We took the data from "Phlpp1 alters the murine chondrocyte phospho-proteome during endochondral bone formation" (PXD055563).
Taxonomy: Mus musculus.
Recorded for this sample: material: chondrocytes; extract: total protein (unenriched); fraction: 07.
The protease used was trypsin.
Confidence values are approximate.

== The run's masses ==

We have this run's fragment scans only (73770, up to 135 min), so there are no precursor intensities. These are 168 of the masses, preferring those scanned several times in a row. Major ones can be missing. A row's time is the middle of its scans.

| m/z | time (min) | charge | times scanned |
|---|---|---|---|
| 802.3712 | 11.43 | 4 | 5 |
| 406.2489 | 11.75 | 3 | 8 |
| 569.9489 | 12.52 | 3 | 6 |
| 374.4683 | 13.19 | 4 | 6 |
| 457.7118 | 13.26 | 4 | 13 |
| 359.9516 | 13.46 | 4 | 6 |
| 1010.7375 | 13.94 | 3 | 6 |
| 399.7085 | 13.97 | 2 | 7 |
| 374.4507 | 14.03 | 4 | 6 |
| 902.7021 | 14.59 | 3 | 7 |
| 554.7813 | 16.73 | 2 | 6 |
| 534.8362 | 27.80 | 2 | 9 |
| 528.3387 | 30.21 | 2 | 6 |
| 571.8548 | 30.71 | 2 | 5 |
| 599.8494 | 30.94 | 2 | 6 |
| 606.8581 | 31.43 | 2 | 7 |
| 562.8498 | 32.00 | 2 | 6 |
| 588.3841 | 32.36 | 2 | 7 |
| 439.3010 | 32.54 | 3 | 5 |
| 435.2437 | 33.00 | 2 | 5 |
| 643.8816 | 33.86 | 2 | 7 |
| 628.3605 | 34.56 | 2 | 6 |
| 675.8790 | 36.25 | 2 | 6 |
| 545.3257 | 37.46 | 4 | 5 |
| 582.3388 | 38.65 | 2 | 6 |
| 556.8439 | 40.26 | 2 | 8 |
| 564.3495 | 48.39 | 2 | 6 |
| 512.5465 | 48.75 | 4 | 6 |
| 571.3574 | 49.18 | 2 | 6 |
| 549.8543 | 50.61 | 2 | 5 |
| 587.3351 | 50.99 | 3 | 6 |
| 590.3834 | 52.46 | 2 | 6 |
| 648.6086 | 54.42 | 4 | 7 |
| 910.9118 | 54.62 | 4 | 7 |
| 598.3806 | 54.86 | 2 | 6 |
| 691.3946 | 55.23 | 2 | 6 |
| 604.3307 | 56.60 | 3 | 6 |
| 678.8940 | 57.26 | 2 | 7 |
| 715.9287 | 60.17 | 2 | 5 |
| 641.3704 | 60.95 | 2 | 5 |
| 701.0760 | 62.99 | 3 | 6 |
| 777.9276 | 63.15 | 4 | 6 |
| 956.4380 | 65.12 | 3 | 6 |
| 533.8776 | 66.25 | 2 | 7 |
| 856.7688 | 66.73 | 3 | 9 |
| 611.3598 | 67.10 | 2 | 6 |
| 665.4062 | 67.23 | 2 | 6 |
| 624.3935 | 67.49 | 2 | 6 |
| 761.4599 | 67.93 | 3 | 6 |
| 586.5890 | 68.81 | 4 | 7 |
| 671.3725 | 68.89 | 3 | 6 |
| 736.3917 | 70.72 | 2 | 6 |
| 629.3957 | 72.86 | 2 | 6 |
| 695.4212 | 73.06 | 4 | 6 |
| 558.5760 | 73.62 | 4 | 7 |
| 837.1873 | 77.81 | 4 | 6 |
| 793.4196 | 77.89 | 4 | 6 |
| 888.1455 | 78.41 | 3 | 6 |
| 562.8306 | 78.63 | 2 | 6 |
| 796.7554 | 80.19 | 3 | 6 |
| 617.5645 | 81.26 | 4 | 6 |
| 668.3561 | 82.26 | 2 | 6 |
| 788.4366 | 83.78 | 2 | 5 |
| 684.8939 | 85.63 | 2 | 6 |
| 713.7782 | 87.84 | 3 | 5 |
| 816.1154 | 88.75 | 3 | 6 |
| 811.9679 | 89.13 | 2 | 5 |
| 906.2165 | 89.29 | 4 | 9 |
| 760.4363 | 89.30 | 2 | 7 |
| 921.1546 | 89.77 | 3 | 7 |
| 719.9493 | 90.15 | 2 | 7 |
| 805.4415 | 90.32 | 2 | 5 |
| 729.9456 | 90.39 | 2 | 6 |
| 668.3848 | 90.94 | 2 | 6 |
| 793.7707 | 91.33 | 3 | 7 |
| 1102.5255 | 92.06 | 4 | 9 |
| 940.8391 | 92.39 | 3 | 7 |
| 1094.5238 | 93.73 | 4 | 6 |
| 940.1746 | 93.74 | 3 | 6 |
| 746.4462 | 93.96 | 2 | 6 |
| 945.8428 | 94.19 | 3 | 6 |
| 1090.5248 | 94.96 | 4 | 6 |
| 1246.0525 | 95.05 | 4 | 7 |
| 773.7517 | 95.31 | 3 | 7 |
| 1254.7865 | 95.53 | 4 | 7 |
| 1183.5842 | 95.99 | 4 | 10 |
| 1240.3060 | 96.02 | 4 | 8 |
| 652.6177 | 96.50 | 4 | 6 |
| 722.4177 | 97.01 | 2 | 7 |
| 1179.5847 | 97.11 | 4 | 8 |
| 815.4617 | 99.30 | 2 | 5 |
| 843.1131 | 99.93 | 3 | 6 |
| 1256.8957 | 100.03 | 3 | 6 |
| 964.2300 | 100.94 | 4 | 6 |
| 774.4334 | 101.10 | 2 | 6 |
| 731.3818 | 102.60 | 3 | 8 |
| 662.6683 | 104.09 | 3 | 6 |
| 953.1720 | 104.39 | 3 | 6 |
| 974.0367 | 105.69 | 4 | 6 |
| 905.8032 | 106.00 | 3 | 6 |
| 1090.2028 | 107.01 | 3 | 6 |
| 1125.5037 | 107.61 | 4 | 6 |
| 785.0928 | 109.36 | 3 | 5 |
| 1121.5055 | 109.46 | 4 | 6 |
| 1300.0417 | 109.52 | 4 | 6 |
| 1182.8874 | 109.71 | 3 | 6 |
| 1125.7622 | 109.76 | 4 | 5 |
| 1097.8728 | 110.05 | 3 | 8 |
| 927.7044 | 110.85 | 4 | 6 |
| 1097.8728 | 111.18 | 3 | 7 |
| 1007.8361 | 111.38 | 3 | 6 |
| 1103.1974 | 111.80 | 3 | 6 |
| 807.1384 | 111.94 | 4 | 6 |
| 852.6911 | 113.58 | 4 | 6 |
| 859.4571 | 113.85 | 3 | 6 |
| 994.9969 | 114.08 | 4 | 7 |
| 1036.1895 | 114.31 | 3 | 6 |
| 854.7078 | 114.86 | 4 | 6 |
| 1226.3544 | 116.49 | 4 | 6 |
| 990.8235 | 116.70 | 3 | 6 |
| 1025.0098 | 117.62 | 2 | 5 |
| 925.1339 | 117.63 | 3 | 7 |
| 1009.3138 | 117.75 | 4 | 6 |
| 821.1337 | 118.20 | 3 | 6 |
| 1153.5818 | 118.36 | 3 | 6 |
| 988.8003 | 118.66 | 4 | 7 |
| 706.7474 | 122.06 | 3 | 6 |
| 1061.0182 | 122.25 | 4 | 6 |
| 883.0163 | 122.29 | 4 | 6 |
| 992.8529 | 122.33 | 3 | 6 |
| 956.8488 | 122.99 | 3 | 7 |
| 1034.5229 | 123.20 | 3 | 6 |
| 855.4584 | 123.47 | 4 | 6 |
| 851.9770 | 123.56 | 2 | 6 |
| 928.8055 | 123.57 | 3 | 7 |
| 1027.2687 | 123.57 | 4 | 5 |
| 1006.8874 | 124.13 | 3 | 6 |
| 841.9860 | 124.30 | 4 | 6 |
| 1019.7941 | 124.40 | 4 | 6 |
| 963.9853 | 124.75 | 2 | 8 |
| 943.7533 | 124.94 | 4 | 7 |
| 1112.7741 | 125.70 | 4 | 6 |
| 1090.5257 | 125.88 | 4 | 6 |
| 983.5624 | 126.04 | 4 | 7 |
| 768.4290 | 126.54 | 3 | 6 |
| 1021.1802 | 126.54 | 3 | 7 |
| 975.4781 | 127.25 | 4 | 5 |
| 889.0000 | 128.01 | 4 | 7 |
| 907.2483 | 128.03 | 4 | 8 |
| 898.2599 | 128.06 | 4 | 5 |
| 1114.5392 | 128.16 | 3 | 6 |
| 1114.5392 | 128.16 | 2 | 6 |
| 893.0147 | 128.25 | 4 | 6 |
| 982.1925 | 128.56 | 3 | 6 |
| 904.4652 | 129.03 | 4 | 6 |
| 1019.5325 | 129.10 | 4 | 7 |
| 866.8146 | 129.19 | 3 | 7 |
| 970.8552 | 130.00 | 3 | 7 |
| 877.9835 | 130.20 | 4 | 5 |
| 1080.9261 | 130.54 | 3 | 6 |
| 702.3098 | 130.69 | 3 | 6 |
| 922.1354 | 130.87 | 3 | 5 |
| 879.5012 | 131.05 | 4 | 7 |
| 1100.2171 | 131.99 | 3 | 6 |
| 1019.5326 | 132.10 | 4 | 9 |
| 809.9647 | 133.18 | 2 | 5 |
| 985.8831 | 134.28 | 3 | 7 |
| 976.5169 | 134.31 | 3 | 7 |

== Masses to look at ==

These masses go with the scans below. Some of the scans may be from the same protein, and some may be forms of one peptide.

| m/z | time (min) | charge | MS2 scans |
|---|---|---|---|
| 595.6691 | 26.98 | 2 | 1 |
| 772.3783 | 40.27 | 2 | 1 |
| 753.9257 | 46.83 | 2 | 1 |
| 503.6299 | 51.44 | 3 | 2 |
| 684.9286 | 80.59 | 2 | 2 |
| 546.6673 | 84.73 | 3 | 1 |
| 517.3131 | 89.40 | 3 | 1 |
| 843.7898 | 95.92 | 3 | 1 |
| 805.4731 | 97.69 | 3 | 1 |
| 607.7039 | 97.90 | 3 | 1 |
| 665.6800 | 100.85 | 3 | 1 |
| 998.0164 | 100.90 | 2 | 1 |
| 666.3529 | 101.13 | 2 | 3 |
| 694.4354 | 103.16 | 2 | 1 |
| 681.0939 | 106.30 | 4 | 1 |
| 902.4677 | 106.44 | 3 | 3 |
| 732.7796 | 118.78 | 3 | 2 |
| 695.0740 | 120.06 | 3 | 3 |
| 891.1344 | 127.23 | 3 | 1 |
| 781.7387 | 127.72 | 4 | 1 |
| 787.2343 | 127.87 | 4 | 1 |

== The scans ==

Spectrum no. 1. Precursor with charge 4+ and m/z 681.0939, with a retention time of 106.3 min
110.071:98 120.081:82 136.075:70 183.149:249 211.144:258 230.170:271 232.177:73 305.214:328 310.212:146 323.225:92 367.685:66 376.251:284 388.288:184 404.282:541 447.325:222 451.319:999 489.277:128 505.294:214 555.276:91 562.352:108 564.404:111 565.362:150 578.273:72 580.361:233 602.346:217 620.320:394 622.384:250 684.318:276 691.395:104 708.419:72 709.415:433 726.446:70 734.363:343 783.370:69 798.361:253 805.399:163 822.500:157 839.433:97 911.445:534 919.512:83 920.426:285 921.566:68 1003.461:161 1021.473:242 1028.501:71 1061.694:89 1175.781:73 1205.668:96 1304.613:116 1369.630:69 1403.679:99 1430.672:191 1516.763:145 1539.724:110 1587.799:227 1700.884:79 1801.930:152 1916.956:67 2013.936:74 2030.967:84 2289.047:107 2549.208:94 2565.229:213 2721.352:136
Fragment matches:
F immonium	120.081
intact tag	305.214
b1+	376.251
y1+	451.319
b2+	505.294
y2-H2O+	562.352
y2+	580.361
b3+	620.320
y3-NH3+	691.395
y3+	708.419
b4+	734.363
b5+	805.399
y5+	919.512
b6+	920.426
b7-H2O+	1003.461
b7+	1021.473
y8+	1304.613
y9+	1403.679
y10+	1516.763
y11+	1587.799
y12+	1700.884
y13+	1801.930
y14+	1916.956
b16+	2013.936
parent+	2721.352
Peptide call: (tmtpro)-AEDNADTLALVFEAPNQEK(tmtpro) + a calcium ion in place of two protons (+37.947 Da) (site open) [90%]
Protein: Proliferating cell nuclear antigen (Pcna, P17918)

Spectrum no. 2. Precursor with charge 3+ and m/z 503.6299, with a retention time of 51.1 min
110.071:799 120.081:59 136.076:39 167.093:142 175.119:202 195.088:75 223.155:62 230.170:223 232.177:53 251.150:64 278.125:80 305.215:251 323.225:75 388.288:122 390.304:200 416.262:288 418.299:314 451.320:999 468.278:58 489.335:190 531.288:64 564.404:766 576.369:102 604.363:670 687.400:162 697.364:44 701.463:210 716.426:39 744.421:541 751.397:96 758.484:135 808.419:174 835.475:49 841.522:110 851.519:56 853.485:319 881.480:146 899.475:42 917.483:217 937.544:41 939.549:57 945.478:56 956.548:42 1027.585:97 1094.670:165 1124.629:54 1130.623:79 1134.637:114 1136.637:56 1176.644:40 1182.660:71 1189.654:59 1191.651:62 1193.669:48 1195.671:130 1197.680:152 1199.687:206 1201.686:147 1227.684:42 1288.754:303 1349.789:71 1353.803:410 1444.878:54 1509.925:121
Fragment matches:
H immonium	110.071
internal-GH-CO	167.093
internal-GH	195.088
internal-HL-CO	223.155
internal-HL	251.150
intact tag	305.215
a1+	390.304
b1+	418.299
y1+	451.320
b2+	489.335
y2+	564.404
a3+	576.369
b3+	604.363
b4-CH4SO+	687.400
y3+	701.463
b5-CH4SO+	744.421
b4+	751.397
y4+	758.484
b5+	808.419
y5-CH4SO+	841.522
b6-CH4SO+	881.480
a6+	917.483
b6+	945.478
y6-CH4SO+	956.548
y7-CH4SO+	1027.585
Peptide call: (tmtpro)-IADM(ox)GHLK(tmtpro) [99%]
Protein: Proliferating cell nuclear antigen (Pcna, P17918) (or a close relative)

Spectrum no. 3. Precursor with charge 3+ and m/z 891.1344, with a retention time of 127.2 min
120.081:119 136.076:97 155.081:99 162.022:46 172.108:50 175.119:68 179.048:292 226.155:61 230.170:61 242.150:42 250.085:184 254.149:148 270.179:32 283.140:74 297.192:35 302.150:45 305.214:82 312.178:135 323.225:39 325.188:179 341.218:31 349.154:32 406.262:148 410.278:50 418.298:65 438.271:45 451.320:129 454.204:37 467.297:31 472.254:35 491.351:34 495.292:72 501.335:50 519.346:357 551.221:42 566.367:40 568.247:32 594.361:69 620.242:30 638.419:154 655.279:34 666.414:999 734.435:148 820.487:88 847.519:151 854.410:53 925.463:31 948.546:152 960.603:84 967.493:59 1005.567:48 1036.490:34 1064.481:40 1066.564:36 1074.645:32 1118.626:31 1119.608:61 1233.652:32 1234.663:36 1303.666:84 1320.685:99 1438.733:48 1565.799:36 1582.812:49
Fragment matches:
F immonium	120.081
Y immonium	136.076
internal-PG	155.081
y1+	179.048
internal-ALG	242.150
y2+	250.085
internal-PGV	254.149
internal-LGV	270.179
internal-PGQ	283.140
internal-FPG	302.150
intact tag	305.214
internal-PGVA	325.188
internal-GVAL	341.218
y3+	349.154
b1+	406.262
internal-PGVAL	438.271
internal-PGQGN	454.204
a2+	491.351
internal-PGVALG	495.292
b2-H2O+	501.335
b2+	519.346
internal-PGQGNN	568.247
a3+	638.419
b3+	666.414
b5+	820.487
b6+	948.546
b7+	1005.567
b8+	1119.608
b9+	1233.652
b9+ isotope	1234.663
b10-NH3+	1303.666
b10+	1320.685
y14+	1438.733
b12-NH3+	1565.799
b12+	1582.812
Peptide call: (tmtpro)-TLFPGQGNNSYVFPGVALGVVAC(cam) [99%]
Protein: NADP-dependent malic enzyme (Me1, P06801)

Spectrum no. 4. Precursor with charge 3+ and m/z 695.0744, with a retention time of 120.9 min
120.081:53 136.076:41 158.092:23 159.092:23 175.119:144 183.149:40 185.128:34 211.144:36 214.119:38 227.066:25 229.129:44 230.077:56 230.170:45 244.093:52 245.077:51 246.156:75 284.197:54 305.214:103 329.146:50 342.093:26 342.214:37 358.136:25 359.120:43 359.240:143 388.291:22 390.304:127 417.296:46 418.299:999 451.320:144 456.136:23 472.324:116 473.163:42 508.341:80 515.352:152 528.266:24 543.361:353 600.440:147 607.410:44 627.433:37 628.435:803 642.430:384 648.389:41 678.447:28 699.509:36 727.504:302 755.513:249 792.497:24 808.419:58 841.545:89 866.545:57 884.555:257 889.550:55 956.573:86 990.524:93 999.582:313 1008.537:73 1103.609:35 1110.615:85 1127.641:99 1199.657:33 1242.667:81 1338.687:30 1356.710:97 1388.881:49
Fragment matches:
y1-NH3+	158.092
y1+	175.119
internal-PI-CO	183.149
internal-AI	185.128
internal-PI	211.144
internal-VN	214.119
internal-DE-H2O	227.066
y2-NH3+	229.129
internal-ND	230.077
internal-DQ	244.093
internal-DE	245.077
y2+	246.156
internal-LVA	284.197
intact tag	305.214
internal-VND	329.146
y3-NH3+	342.214
internal-NDQ	358.136
internal-DQD	359.120
y3+	359.240
a1+	390.304
b1+	418.299
y4+	472.324
internal-NDQD	473.163
b2+	515.352
y5+	543.361
a3+	600.440
b3+	628.435
y6+	642.430
a4+	699.509
b4+	727.504
y7+	755.513
b5+	841.545
y8-H2O+	866.545
y8+	884.555
b6+	956.573
y9+	999.582
y10-NH3+	1110.615
y10+	1127.641
b8+	1199.657
y11+	1242.667
y12+	1356.710
Peptide call: (tmtpro)-LPIVNDQDELVAIIAR [99%]
Protein: Inosine-5'-monophosphate dehydrogenase 1 (Impdh1, P50096)

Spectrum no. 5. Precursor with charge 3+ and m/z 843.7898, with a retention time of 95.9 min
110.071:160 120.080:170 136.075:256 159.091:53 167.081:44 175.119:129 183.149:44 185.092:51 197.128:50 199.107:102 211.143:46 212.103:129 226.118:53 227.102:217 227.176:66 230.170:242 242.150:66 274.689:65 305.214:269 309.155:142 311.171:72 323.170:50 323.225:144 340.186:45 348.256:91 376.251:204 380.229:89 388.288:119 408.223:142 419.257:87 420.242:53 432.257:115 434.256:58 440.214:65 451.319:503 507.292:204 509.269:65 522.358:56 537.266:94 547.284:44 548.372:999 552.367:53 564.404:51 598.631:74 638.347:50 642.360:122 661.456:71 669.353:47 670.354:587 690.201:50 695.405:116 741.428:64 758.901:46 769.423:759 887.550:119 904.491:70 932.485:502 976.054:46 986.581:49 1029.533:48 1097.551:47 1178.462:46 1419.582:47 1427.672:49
Fragment matches:
Y immonium	136.075
internal-SP-H2O	167.081
internal-LP-CO	183.149
internal-SP	185.092
internal-PE-CO	199.107
internal-LP	211.143
internal-PN	212.103
internal-PE	227.102
y2++	274.689
intact tag	305.214
internal-PPN	309.155
internal-PNV	311.171
internal-PEL	340.186
a1+	348.256
b1+	376.251
internal-PPNV	408.223
internal-PNVE	440.214
y1+	451.319
b2+	507.292
internal-PPNVE	537.266
y2+	548.372
a3+	642.360
y3+	661.456
b3+	670.354
a4+	741.428
b4+	769.423
y5+	887.550
a5+	904.491
b5+	932.485
b6+	1029.533
Peptide call: (tmtpro)-AMYVYPPNVESSPELPK(tmtpro) [99%]
Protein: Phosphatidylinositol 4,5-bisphosphate 3-kinase catalytic subunit alpha isoform (Pik3ca, P42337)

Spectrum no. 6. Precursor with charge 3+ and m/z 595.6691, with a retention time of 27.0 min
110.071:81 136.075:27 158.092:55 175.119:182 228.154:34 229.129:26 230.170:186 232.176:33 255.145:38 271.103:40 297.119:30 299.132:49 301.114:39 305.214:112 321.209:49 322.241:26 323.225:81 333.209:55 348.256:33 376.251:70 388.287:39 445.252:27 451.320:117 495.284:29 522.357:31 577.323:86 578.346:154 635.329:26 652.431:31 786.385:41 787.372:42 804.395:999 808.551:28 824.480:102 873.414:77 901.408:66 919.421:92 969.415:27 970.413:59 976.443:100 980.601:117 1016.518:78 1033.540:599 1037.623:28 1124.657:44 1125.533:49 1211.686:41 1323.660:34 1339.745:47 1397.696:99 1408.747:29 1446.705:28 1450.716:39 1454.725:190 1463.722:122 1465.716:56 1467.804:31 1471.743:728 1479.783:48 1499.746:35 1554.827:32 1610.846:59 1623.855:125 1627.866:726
Fragment matches:
y1-NH3+	158.092
y1+	175.119
y2-NH3+	229.129
intact tag	305.214
a1+	348.256
b1+	376.251
y5+	445.252
y9-H2O+	786.385
y9-NH3+	787.372
y9+	804.395
b2+	808.551
y10-H2O+	901.408
y10+	919.421
y11+	976.443
b4+	980.601
b5+	1037.623
b6+	1124.657
b7+	1211.686
b8+	1339.745
y12+	1408.747
b10+	1467.804
Peptide call: (tmtpro)-AK(tmtpro)GN(deam)GSSQAGAAR via the M+1 peak [50%]
Protein: Ras-related protein Rab-21 (Rab21, P35282), if the peptide is right

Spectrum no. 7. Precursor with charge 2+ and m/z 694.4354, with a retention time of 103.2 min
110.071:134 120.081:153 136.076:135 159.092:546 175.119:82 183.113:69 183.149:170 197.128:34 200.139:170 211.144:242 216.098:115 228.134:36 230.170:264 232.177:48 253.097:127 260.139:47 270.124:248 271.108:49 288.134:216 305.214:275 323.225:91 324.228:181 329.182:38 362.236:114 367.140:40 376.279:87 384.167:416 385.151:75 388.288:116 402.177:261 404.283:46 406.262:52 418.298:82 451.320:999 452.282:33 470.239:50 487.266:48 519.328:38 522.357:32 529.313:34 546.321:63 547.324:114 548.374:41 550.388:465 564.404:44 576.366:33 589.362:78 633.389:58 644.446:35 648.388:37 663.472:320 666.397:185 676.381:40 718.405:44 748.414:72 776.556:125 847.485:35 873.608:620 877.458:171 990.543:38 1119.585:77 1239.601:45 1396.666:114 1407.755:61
Fragment matches:
W immonium	159.092
internal-IP-CO	183.149
internal-NI-CO	200.139
internal-IP	211.144
internal-TN	216.098
internal-NI	228.134
a2+	260.139
b2-H2O+	270.124
b2+	288.134
intact tag	305.214
internal-IPL	324.228
internal-TNI	329.182
b3-H2O+	384.167
b3-NH3+	385.151
b3+	402.177
y1+	451.320
y2+	550.388
y3+	663.472
y4+	776.556
y5+	873.608
Peptide call: WTNIPLLVK(tmtpro) [99%]
Protein: Importin-9 (Ipo9, Q91YE6)

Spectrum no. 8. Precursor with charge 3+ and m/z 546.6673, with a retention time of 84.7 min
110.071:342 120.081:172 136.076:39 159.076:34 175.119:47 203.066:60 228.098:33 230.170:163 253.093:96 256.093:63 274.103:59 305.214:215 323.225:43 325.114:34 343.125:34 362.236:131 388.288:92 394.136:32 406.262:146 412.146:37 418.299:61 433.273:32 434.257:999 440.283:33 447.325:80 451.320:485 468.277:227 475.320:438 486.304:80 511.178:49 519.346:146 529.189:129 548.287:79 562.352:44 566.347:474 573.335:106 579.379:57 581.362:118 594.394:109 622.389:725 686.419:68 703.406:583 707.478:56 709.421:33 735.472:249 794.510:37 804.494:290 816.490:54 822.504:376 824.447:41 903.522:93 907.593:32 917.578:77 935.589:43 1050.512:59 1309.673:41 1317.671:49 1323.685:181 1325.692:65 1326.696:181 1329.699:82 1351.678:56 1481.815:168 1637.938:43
Fragment matches:
H immonium	110.071
F immonium	120.081
internal-HD	253.093
intact tag	305.214
b1+	362.236
a2+	447.325
y1+	451.320
b2+	475.320
y2+	566.347
y7-H2O++	573.335
a3+	594.394
b3+	622.389
y3+	703.406
a4+	707.478
b4+	735.472
a5+	794.510
b5-H2O+	804.494
y4+	816.490
b5+	822.504
y5+	903.522
a6+	907.593
b6-H2O+	917.578
b6+	935.589
Peptide call: (tmtpro)-GLFISIHDK(tmtpro) [99%]
Protein: NADP-dependent malic enzyme (Me1, P06801)

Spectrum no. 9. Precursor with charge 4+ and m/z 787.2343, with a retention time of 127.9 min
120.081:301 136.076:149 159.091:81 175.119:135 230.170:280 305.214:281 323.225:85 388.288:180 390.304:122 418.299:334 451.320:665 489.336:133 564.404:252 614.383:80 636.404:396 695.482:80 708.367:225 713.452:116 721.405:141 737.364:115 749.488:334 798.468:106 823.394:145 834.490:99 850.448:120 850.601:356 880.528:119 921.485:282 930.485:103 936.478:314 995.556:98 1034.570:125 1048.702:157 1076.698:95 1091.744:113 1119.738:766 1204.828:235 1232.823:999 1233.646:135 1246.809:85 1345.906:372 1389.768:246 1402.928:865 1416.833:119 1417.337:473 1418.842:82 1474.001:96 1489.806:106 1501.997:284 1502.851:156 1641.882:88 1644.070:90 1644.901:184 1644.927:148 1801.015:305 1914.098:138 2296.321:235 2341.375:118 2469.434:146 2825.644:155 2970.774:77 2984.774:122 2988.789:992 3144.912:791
Fragment matches:
F immonium	120.081
intact tag	305.214
a1+	390.304
b1+	418.299
y1+	451.320
y2+	564.404
b2+	850.601
b4+	1048.702
a5+	1091.744
b5+	1119.738
a6+	1204.828
b6+	1232.823
b7+	1345.906
y10+	1389.768
b8+	1402.928
a9+	1474.001
b9+	1501.997
y11+	1502.851
b11+	1644.070
y13+	1644.927
y15+	1801.015
y16+	1914.098
y20+	2296.321
b18+	2341.375
b19+	2469.434
Peptide call: (tmtpro)-IK(tmtpro)PTALIGVAAIGGAFTEQILK(tmtpro) with a sodium ion in place of a proton (+21.982 Da); the site is not settled [90%]
Protein: NADP-dependent malic enzyme (Me1, P06801)

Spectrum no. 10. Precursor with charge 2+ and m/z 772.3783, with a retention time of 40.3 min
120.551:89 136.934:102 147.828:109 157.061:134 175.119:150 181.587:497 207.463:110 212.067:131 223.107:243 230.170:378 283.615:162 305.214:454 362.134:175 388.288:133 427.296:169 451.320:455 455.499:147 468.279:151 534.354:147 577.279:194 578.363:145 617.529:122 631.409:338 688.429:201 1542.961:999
Fragment matches: none made
Peptide call: unknown

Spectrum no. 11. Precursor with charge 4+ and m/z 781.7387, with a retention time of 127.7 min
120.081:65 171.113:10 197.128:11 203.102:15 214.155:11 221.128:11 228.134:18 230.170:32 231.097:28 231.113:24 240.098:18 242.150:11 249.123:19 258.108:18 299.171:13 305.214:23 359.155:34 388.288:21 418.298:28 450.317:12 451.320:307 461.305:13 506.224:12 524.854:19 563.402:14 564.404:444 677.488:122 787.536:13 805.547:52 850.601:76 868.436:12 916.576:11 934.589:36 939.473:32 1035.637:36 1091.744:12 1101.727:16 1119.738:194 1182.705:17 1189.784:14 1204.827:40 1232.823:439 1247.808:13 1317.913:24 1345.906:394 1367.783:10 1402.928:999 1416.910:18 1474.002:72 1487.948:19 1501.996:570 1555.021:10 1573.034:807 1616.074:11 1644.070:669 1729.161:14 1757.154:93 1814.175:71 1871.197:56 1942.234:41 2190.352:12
Against scan 9, the neutral mass is about 21.98 Da lighter. The peaks in common include scan 9's b5+, b6+, b7+, b8+, b9+, b11+, y1+ and y2+. Moved by the same mass: that scan's y10+ to 1367.783.
Fragment matches:
F immonium	120.081
internal-IG	171.113
internal-TE-CO	203.102
internal-QI-CO	214.155
internal-FT-CO	221.128
internal-GVA	228.134
internal-TE	231.097
internal-FT-H2O	231.113
internal-EQ-H2O	240.098
internal-QI	242.150
internal-FT	249.123
internal-EQ	258.108
internal-GVAA	299.171
intact tag	305.214
internal-TEQ	359.155
b1+	418.298
y1+	451.320
internal-FTEQ	506.224
b4++	524.854
y2+	564.404
y3+	677.488
y4-H2O+	787.536
y4+	805.547
b2+	850.601
y5-H2O+	916.576
y5+	934.589
y6+	1035.637
a5+	1091.744
b5-H2O+	1101.727
b5+	1119.738
y7+	1182.705
a6+	1204.827
b6+	1232.823
a7+	1317.913
b7+	1345.906
y10+	1367.783
b8+	1402.928
a9+	1474.002
b9+	1501.996
b10-H2O+	1555.021
b10+	1573.034
a11+	1616.074
b11+	1644.070
a12+	1729.161
b12+	1757.154
b13+	1814.175
b14+	1871.197
b15+	1942.234
b17+	2190.352
Peptide call: (tmtpro)-IK(tmtpro)PTALIGVAAIGGAFTEQILK(tmtpro) [99%]
Protein: NADP-dependent malic enzyme (Me1, P06801)

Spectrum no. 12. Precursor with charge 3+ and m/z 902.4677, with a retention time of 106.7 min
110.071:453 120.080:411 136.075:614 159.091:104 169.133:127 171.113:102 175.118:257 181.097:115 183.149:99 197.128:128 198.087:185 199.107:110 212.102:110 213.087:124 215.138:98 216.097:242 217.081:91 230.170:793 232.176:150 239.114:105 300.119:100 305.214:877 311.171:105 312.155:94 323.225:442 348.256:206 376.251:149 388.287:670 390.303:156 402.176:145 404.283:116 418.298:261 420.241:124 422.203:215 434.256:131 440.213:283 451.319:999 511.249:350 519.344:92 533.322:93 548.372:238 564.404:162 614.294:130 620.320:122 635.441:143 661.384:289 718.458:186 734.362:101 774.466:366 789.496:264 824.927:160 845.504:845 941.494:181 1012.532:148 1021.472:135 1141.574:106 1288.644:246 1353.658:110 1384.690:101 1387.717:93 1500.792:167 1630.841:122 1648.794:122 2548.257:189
Compared with scan 1, the neutral mass is about 15.97 Da lighter. Shared peaks include scan 1's b1+, b3+, b4+, b7+ and y1+. Moved by the same mass: scan 1's y8+ to 1288.644, y9+ to 1387.717, y10+ to 1500.792.
Fragment matches:
F immonium	120.080
intact tag	305.214
a1+	348.256
b1+	376.251
y1+	451.319
b3+	620.320
b4+	734.362
y5+	941.494
y6+	1012.532
b7+	1021.472
y7+	1141.574
y8+	1288.644
y9+	1387.717
y10+	1500.792
Peptide call: (tmtpro)-AEDNADTLALVFEAPNQEK(tmtpro), carrying a sodium ion in place of a proton (+21.982 Da) at an undetermined site [90%]
Protein: Proliferating cell nuclear antigen (Pcna, P17918)

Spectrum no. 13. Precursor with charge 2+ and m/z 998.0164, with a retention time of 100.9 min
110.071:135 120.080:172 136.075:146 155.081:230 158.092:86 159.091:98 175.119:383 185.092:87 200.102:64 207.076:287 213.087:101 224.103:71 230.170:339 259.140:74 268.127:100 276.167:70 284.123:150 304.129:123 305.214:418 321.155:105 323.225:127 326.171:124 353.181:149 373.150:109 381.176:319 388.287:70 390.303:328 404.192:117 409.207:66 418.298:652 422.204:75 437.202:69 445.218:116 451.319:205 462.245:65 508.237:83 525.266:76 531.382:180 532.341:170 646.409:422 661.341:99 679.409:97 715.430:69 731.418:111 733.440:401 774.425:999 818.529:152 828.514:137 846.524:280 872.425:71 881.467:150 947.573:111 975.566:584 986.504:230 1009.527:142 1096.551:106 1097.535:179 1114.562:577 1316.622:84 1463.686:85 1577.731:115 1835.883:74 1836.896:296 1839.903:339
Fragment matches:
F immonium	120.080
y1-NH3+	158.092
W immonium	159.091
y1+	175.119
internal-PD-CO	185.092
internal-AQ	200.102
internal-PD	213.087
y2-NH3+	259.140
y2+	276.167
intact tag	305.214
internal-PDL	326.171
a1+	390.303
b1+	418.298
y3-NH3+	445.218
y3+	462.245
internal-PDLAQ	525.266
b2+	532.341
y5+	661.341
b3+	679.409
y6+	774.425
y7-NH3+	872.425
b5+	881.467
y8+	986.504
b6+	1009.527
y9-H2O+	1096.551
y9-NH3+	1097.535
y9+	1114.562
y11+	1316.622
y12+	1463.686
y13+	1577.731
Peptide call: (tmtpro)-LNFSDQPDLAQWTR [99%]
Protein: E3 ubiquitin-protein ligase UBR2 (Ubr2, Q6WKZ8)

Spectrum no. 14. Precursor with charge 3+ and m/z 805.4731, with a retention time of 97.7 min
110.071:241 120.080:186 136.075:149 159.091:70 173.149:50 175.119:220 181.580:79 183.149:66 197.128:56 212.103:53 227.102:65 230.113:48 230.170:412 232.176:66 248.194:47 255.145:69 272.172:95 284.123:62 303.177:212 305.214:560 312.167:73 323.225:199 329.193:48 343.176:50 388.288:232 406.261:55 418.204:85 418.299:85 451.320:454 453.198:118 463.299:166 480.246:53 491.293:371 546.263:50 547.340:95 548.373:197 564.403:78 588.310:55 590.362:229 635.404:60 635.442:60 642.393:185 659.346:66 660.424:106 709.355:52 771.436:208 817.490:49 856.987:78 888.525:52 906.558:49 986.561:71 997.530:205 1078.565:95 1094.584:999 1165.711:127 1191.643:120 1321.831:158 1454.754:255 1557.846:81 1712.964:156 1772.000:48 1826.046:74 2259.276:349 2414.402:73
Fragment matches:
W immonium	159.091
y1+	175.119
y2-NH3+	255.145
y2+	272.172
intact tag	305.214
y3-NH3+	312.167
y3+	329.193
internal-PPEE	453.198
a1+	463.299
b1+	491.293
b2+	590.362
y6+	642.393
y7+	771.436
b5+	817.490
b6+	888.525
y9+	997.530
y10+	1094.584
parent+	2414.402
Peptide call: (tmtpro)-WVLGGAK(tmtpro)PPEEISLGPR [99%]
Protein: Rho GTPase-activating protein SYDE1 (Syde1, Q9DBZ9)

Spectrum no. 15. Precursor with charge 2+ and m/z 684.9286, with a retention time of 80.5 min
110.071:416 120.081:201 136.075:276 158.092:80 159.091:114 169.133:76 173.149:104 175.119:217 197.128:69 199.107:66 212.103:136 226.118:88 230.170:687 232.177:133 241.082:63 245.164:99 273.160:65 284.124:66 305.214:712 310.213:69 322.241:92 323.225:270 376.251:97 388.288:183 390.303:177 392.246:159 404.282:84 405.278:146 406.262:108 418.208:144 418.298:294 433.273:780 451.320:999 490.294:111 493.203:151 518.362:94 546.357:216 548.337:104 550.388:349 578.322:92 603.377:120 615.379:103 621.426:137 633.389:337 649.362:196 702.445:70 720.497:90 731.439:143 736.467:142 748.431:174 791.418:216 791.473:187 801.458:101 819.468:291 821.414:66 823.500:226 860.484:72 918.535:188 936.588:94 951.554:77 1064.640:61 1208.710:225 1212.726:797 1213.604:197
Fragment matches: none made
Peptide call: unassigned

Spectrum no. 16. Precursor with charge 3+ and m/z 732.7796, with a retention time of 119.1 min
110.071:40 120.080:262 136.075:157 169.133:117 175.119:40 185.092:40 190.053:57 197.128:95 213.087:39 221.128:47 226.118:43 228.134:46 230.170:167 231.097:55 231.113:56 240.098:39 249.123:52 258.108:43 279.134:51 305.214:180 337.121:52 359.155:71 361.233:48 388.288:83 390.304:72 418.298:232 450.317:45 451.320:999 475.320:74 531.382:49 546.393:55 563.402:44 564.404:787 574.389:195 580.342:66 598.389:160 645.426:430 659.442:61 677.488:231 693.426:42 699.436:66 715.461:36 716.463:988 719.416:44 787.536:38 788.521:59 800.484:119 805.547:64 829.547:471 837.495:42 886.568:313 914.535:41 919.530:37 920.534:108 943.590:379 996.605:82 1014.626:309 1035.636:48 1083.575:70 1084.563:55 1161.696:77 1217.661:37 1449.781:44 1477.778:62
Compared with scan 11, this peptide measures about 927.61 Da lighter. The peaks in common include scan 11's b1+, y1+, y2+, y3+, y4+ and y6+. Moved by the same mass: that scan's b8+ to 475.320 (b2+ here), b9+ to 574.389 (b3+ here), b10+ to 645.426 (b4+ here), b11+ to 716.463 (b5+ here), b12+ to 829.547 (b6+ here).
Fragment matches:
F immonium	120.080
internal-TE-H2O	213.087
internal-FT-CO	221.128
internal-GVA	228.134
internal-TE	231.097
internal-FT-H2O	231.113
internal-EQ-H2O	240.098
internal-FT	249.123
internal-EQ	258.108
intact tag	305.214
internal-TEQ	359.155
a1+	390.304
b1+	418.298
y1+	451.320
b2+	475.320
a3+	546.393
y2+	564.404
b3+	574.389
b4+	645.426
y3+	677.488
b5+	716.463
y4-H2O+	787.536
y4-NH3+	788.521
y4+	805.547
b6+	829.547
b7+	886.568
b8+	943.590
b9+	1014.626
y6+	1035.636
b10+	1161.696
Peptide call: (tmtpro)-IGVAAIGGAFTEQILK(tmtpro) [99%]
Protein: NADP-dependent malic enzyme (Me1, P06801)

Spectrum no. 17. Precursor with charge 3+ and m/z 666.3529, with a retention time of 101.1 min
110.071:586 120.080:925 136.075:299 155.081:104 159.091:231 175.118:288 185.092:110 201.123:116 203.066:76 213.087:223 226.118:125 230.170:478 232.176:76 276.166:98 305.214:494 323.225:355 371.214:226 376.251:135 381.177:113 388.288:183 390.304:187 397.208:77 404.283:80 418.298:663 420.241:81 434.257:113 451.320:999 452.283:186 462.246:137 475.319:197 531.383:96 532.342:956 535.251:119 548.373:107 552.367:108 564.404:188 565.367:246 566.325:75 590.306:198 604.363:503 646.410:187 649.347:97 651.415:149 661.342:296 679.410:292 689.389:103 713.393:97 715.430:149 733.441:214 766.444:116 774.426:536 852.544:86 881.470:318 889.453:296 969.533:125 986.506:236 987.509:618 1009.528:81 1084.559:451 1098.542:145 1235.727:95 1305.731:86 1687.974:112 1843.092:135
Fragment matches:
F immonium	120.080
W immonium	159.091
y1+	175.118
y2+	276.166
intact tag	305.214
a1+	390.304
internal-PDLA	397.208
b1+	418.298
y3+	462.246
b2+	532.342
y4+	590.306
a3+	651.415
y5+	661.342
b3+	679.410
b4+	766.444
y6+	774.426
b5+	881.470
y7+	889.453
y8+	986.506
y8+ isotope	987.509
b6+	1009.528
Peptide call: (tmtpro)-LNFSDQPDLAQWTR via the M+2 peak [90%]
Protein: E3 ubiquitin-protein ligase UBR2 (Ubr2, Q6WKZ8)

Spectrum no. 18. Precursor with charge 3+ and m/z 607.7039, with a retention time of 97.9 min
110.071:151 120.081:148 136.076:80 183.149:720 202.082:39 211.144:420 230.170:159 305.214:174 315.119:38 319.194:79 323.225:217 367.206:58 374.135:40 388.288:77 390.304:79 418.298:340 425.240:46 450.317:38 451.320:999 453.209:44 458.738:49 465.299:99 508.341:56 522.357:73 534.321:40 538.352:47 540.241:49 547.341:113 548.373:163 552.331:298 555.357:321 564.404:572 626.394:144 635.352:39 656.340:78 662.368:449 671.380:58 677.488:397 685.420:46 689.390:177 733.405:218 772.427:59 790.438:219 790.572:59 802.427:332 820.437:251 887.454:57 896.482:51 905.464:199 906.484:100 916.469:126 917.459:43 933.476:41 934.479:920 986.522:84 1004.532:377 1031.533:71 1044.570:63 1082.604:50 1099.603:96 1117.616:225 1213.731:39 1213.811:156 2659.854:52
Fragment matches:
internal-PL-CO	183.149
internal-SN	202.082
internal-PL	211.144
intact tag	305.214
a1+	390.304
b1+	418.298
y1+	451.320
b2+	547.341
y2+	564.404
b3+	662.368
y3+	677.488
b4+	733.405
y4+	790.572
b5-H2O+	802.427
b5+	820.437
a6+	906.484
b6-H2O+	916.469
b6-NH3+	917.459
b6+	934.479
b7+	1031.533
Peptide call: (tmtpro)-IEDASNPLLLK(tmtpro) [99%]
Protein: MAP kinase-activated protein kinase 2 (Mapkapk2, P49138)

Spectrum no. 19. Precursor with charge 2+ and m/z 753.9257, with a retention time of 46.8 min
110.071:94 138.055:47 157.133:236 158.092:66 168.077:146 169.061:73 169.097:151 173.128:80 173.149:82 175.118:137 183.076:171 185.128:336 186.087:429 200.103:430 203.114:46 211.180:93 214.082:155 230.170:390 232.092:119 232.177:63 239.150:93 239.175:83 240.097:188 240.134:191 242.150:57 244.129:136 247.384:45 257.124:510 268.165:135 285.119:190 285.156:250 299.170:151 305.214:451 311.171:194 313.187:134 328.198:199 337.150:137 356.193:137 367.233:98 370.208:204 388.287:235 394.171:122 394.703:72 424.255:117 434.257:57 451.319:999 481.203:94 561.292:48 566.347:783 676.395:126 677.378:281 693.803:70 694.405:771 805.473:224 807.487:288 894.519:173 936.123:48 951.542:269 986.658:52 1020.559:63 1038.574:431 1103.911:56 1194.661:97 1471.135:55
Fragment matches:
a2+	157.133
internal-QG-CO	158.092
b2+	185.128
internal-QG	186.087
internal-AQ	200.103
internal-SGS-H2O	214.082
internal-SGS	232.092
internal-IQ	242.150
internal-GVS	244.129
internal-AQG	257.124
internal-QGV	285.156
intact tag	305.214
b3+	313.187
internal-AQGV	356.193
b4+	370.208
y1+	451.319
y2+	566.347
y3-H2O+	676.395
y3-NH3+	677.378
y3+	694.405
y4+	807.487
y5+	894.519
y6+	951.542
y7-H2O+	1020.559
y7+	1038.574
y9+	1194.661
Peptide call: IAQGVSGSIQDK(tmtpro) [99%]
Protein: Inosine-5'-monophosphate dehydrogenase 1 (Impdh1, P50096)

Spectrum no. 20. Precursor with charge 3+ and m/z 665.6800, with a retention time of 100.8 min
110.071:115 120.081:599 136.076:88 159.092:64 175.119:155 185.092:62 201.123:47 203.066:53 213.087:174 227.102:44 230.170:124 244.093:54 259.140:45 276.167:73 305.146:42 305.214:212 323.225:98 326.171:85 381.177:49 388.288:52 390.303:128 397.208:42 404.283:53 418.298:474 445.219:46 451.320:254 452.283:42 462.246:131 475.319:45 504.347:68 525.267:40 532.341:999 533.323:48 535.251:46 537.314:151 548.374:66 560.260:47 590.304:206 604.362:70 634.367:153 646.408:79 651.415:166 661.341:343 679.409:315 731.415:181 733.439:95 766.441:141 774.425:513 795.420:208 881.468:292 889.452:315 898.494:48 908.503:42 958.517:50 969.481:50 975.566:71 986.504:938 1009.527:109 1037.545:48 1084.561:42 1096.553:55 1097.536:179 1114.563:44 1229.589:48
Same neutral mass as scan 13, in a different charge state and at about the same time. Recurring here: that scan's b6+, y1+, y2+, y3+, y5+, y6+, y8+ and y9+.
Fragment matches:
F immonium	120.081
W immonium	159.092
y1+	175.119
internal-PD-CO	185.092
internal-SD	203.066
internal-PD	213.087
internal-DQ	244.093
y2-NH3+	259.140
y2+	276.167
intact tag	305.214
internal-PDL	326.171
a1+	390.303
internal-PDLA	397.208
b1+	418.298
y3-NH3+	445.219
y3+	462.246
a2+	504.347
internal-PDLAQ	525.267
b2+	532.341
y4+	590.304
a3+	651.415
y5+	661.341
b3+	679.409
b4+	766.441
y6+	774.425
b5+	881.468
y7+	889.452
y8-NH3+	969.481
y8+	986.504
b6+	1009.527
y9-H2O+	1096.553
y9-NH3+	1097.536
y9+	1114.563
y10+	1229.589
Peptide call: (tmtpro)-LNFSDQPDLAQWTR [99%]
Protein: E3 ubiquitin-protein ligase UBR2 (Ubr2, Q6WKZ8)
Apparently also in the isolation window: (tmtpro)-LDFDLEPEPPPAPPR, 3+, precursor 665.36. Ions: b2+ 533.323, y5+ 537.314, y6+ 634.367, y7+ 731.415, b4+ 795.420, b5+ 908.503, b6+ 1037.545

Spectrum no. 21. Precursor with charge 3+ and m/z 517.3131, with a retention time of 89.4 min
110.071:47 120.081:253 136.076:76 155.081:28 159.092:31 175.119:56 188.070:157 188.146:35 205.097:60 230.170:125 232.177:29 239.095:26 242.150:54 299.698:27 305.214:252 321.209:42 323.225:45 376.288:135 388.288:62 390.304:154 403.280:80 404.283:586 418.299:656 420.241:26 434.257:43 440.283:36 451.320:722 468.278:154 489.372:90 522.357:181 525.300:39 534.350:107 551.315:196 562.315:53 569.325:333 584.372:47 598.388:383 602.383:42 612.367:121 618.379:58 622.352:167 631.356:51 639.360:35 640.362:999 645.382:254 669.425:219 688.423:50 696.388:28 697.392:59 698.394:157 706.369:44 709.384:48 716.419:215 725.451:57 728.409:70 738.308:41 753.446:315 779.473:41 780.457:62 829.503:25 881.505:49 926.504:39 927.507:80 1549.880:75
Fragment matches:
F immonium	120.081
Y immonium	136.076
internal-LQ	242.150
y2++	299.698
intact tag	305.214
a1+	440.283
y1+	451.320
b1+	468.278
b2-H2O+	551.315
b2+	569.325
y2+	598.388
a3+	612.367
b3-H2O+	622.352
b3+	640.362
y3+	669.425
a4+	725.451
b4+	753.446
y4-H2O+	779.473
y4-NH3+	780.457
b5+	881.505
Peptide call: (tmtpro)-YTALQAFK(tmtpro) [99%]
Protein: E3 ubiquitin-protein ligase UBR2 (Ubr2, Q6WKZ8)

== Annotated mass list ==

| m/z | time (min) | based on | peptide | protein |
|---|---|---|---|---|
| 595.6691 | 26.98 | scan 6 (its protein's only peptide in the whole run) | (tmtpro)-AK(tmtpro)GN(deam)GSSQAGAAR via the M+1 peak (uncertain) | Rab21, if the peptide is right (rests on one peptide) |
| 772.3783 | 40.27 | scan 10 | unlabelled | - |
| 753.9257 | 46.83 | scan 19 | IAQGVSGSIQDK(tmtpro) | Impdh1 |
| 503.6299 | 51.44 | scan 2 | (tmtpro)-IADM(ox)GHLK(tmtpro) | Pcna (or a close relative) |
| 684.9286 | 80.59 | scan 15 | unlabelled | - |
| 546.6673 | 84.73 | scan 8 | (tmtpro)-GLFISIHDK(tmtpro) | Me1 |
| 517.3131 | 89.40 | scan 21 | (tmtpro)-YTALQAFK(tmtpro) | Ubr2 |
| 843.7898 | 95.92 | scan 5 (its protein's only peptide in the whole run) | (tmtpro)-AMYVYPPNVESSPELPK(tmtpro) | Pik3ca (rests on one peptide) |
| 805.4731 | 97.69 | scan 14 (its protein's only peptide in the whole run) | (tmtpro)-WVLGGAK(tmtpro)PPEEISLGPR | Syde1 (rests on one peptide) |
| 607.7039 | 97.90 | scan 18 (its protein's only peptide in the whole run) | (tmtpro)-IEDASNPLLLK(tmtpro) | Mapkapk2 (rests on one peptide) |
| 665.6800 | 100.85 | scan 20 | (tmtpro)-LNFSDQPDLAQWTR | Ubr2 |
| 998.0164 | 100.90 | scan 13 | (tmtpro)-LNFSDQPDLAQWTR | Ubr2 |
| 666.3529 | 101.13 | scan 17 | (tmtpro)-LNFSDQPDLAQWTR via the M+2 peak | Ubr2 |
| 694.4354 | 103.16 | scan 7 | WTNIPLLVK(tmtpro) | Ipo9 |
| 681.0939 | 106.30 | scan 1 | (tmtpro)-AEDNADTLALVFEAPNQEK(tmtpro) + a calcium ion in place of two protons (+37.947 Da) (site open) | Pcna |
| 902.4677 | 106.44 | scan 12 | (tmtpro)-AEDNADTLALVFEAPNQEK(tmtpro) + a sodium ion in place of a proton (+21.982 Da) (site open) | Pcna |
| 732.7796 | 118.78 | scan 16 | (tmtpro)-IGVAAIGGAFTEQILK(tmtpro) | Me1 |
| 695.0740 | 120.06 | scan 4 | (tmtpro)-LPIVNDQDELVAIIAR | Impdh1 |
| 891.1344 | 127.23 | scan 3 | (tmtpro)-TLFPGQGNNSYVFPGVALGVVAC(cam) | Me1 |
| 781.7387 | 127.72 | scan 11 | (tmtpro)-IK(tmtpro)PTALIGVAAIGGAFTEQILK(tmtpro) | Me1 |
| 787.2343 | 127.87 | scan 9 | (tmtpro)-IK(tmtpro)PTALIGVAAIGGAFTEQILK(tmtpro) + a sodium ion in place of a proton (+21.982 Da) (site open) | Me1 |

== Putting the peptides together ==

- Scans 1, 2 and 12: 2 peptides of Proliferating cell nuclear antigen (Pcna, P17918). These scans cover residues 92-110 and 241-248 of its 261 residues. 1 of the peptides could also come from a close relative.
- Scans 3, 8, 9, 11 and 16: 4 peptides of NADP-dependent malic enzyme (Me1, P06801). These scans cover residues 122-130, 371-392 and 446-468 of its 572 residues.
- Scans 4 and 19: 2 peptides of Inosine-5'-monophosphate dehydrogenase 1 (Impdh1, P50096). These scans cover residues 209-224 and 439-450 of its 514 residues.
- Scans 13, 17, 20 and 21: 2 peptides of E3 ubiquitin-protein ligase UBR2 (Ubr2, Q6WKZ8). These scans cover residues 463-470 and 1235-1248 of its 1755 residues.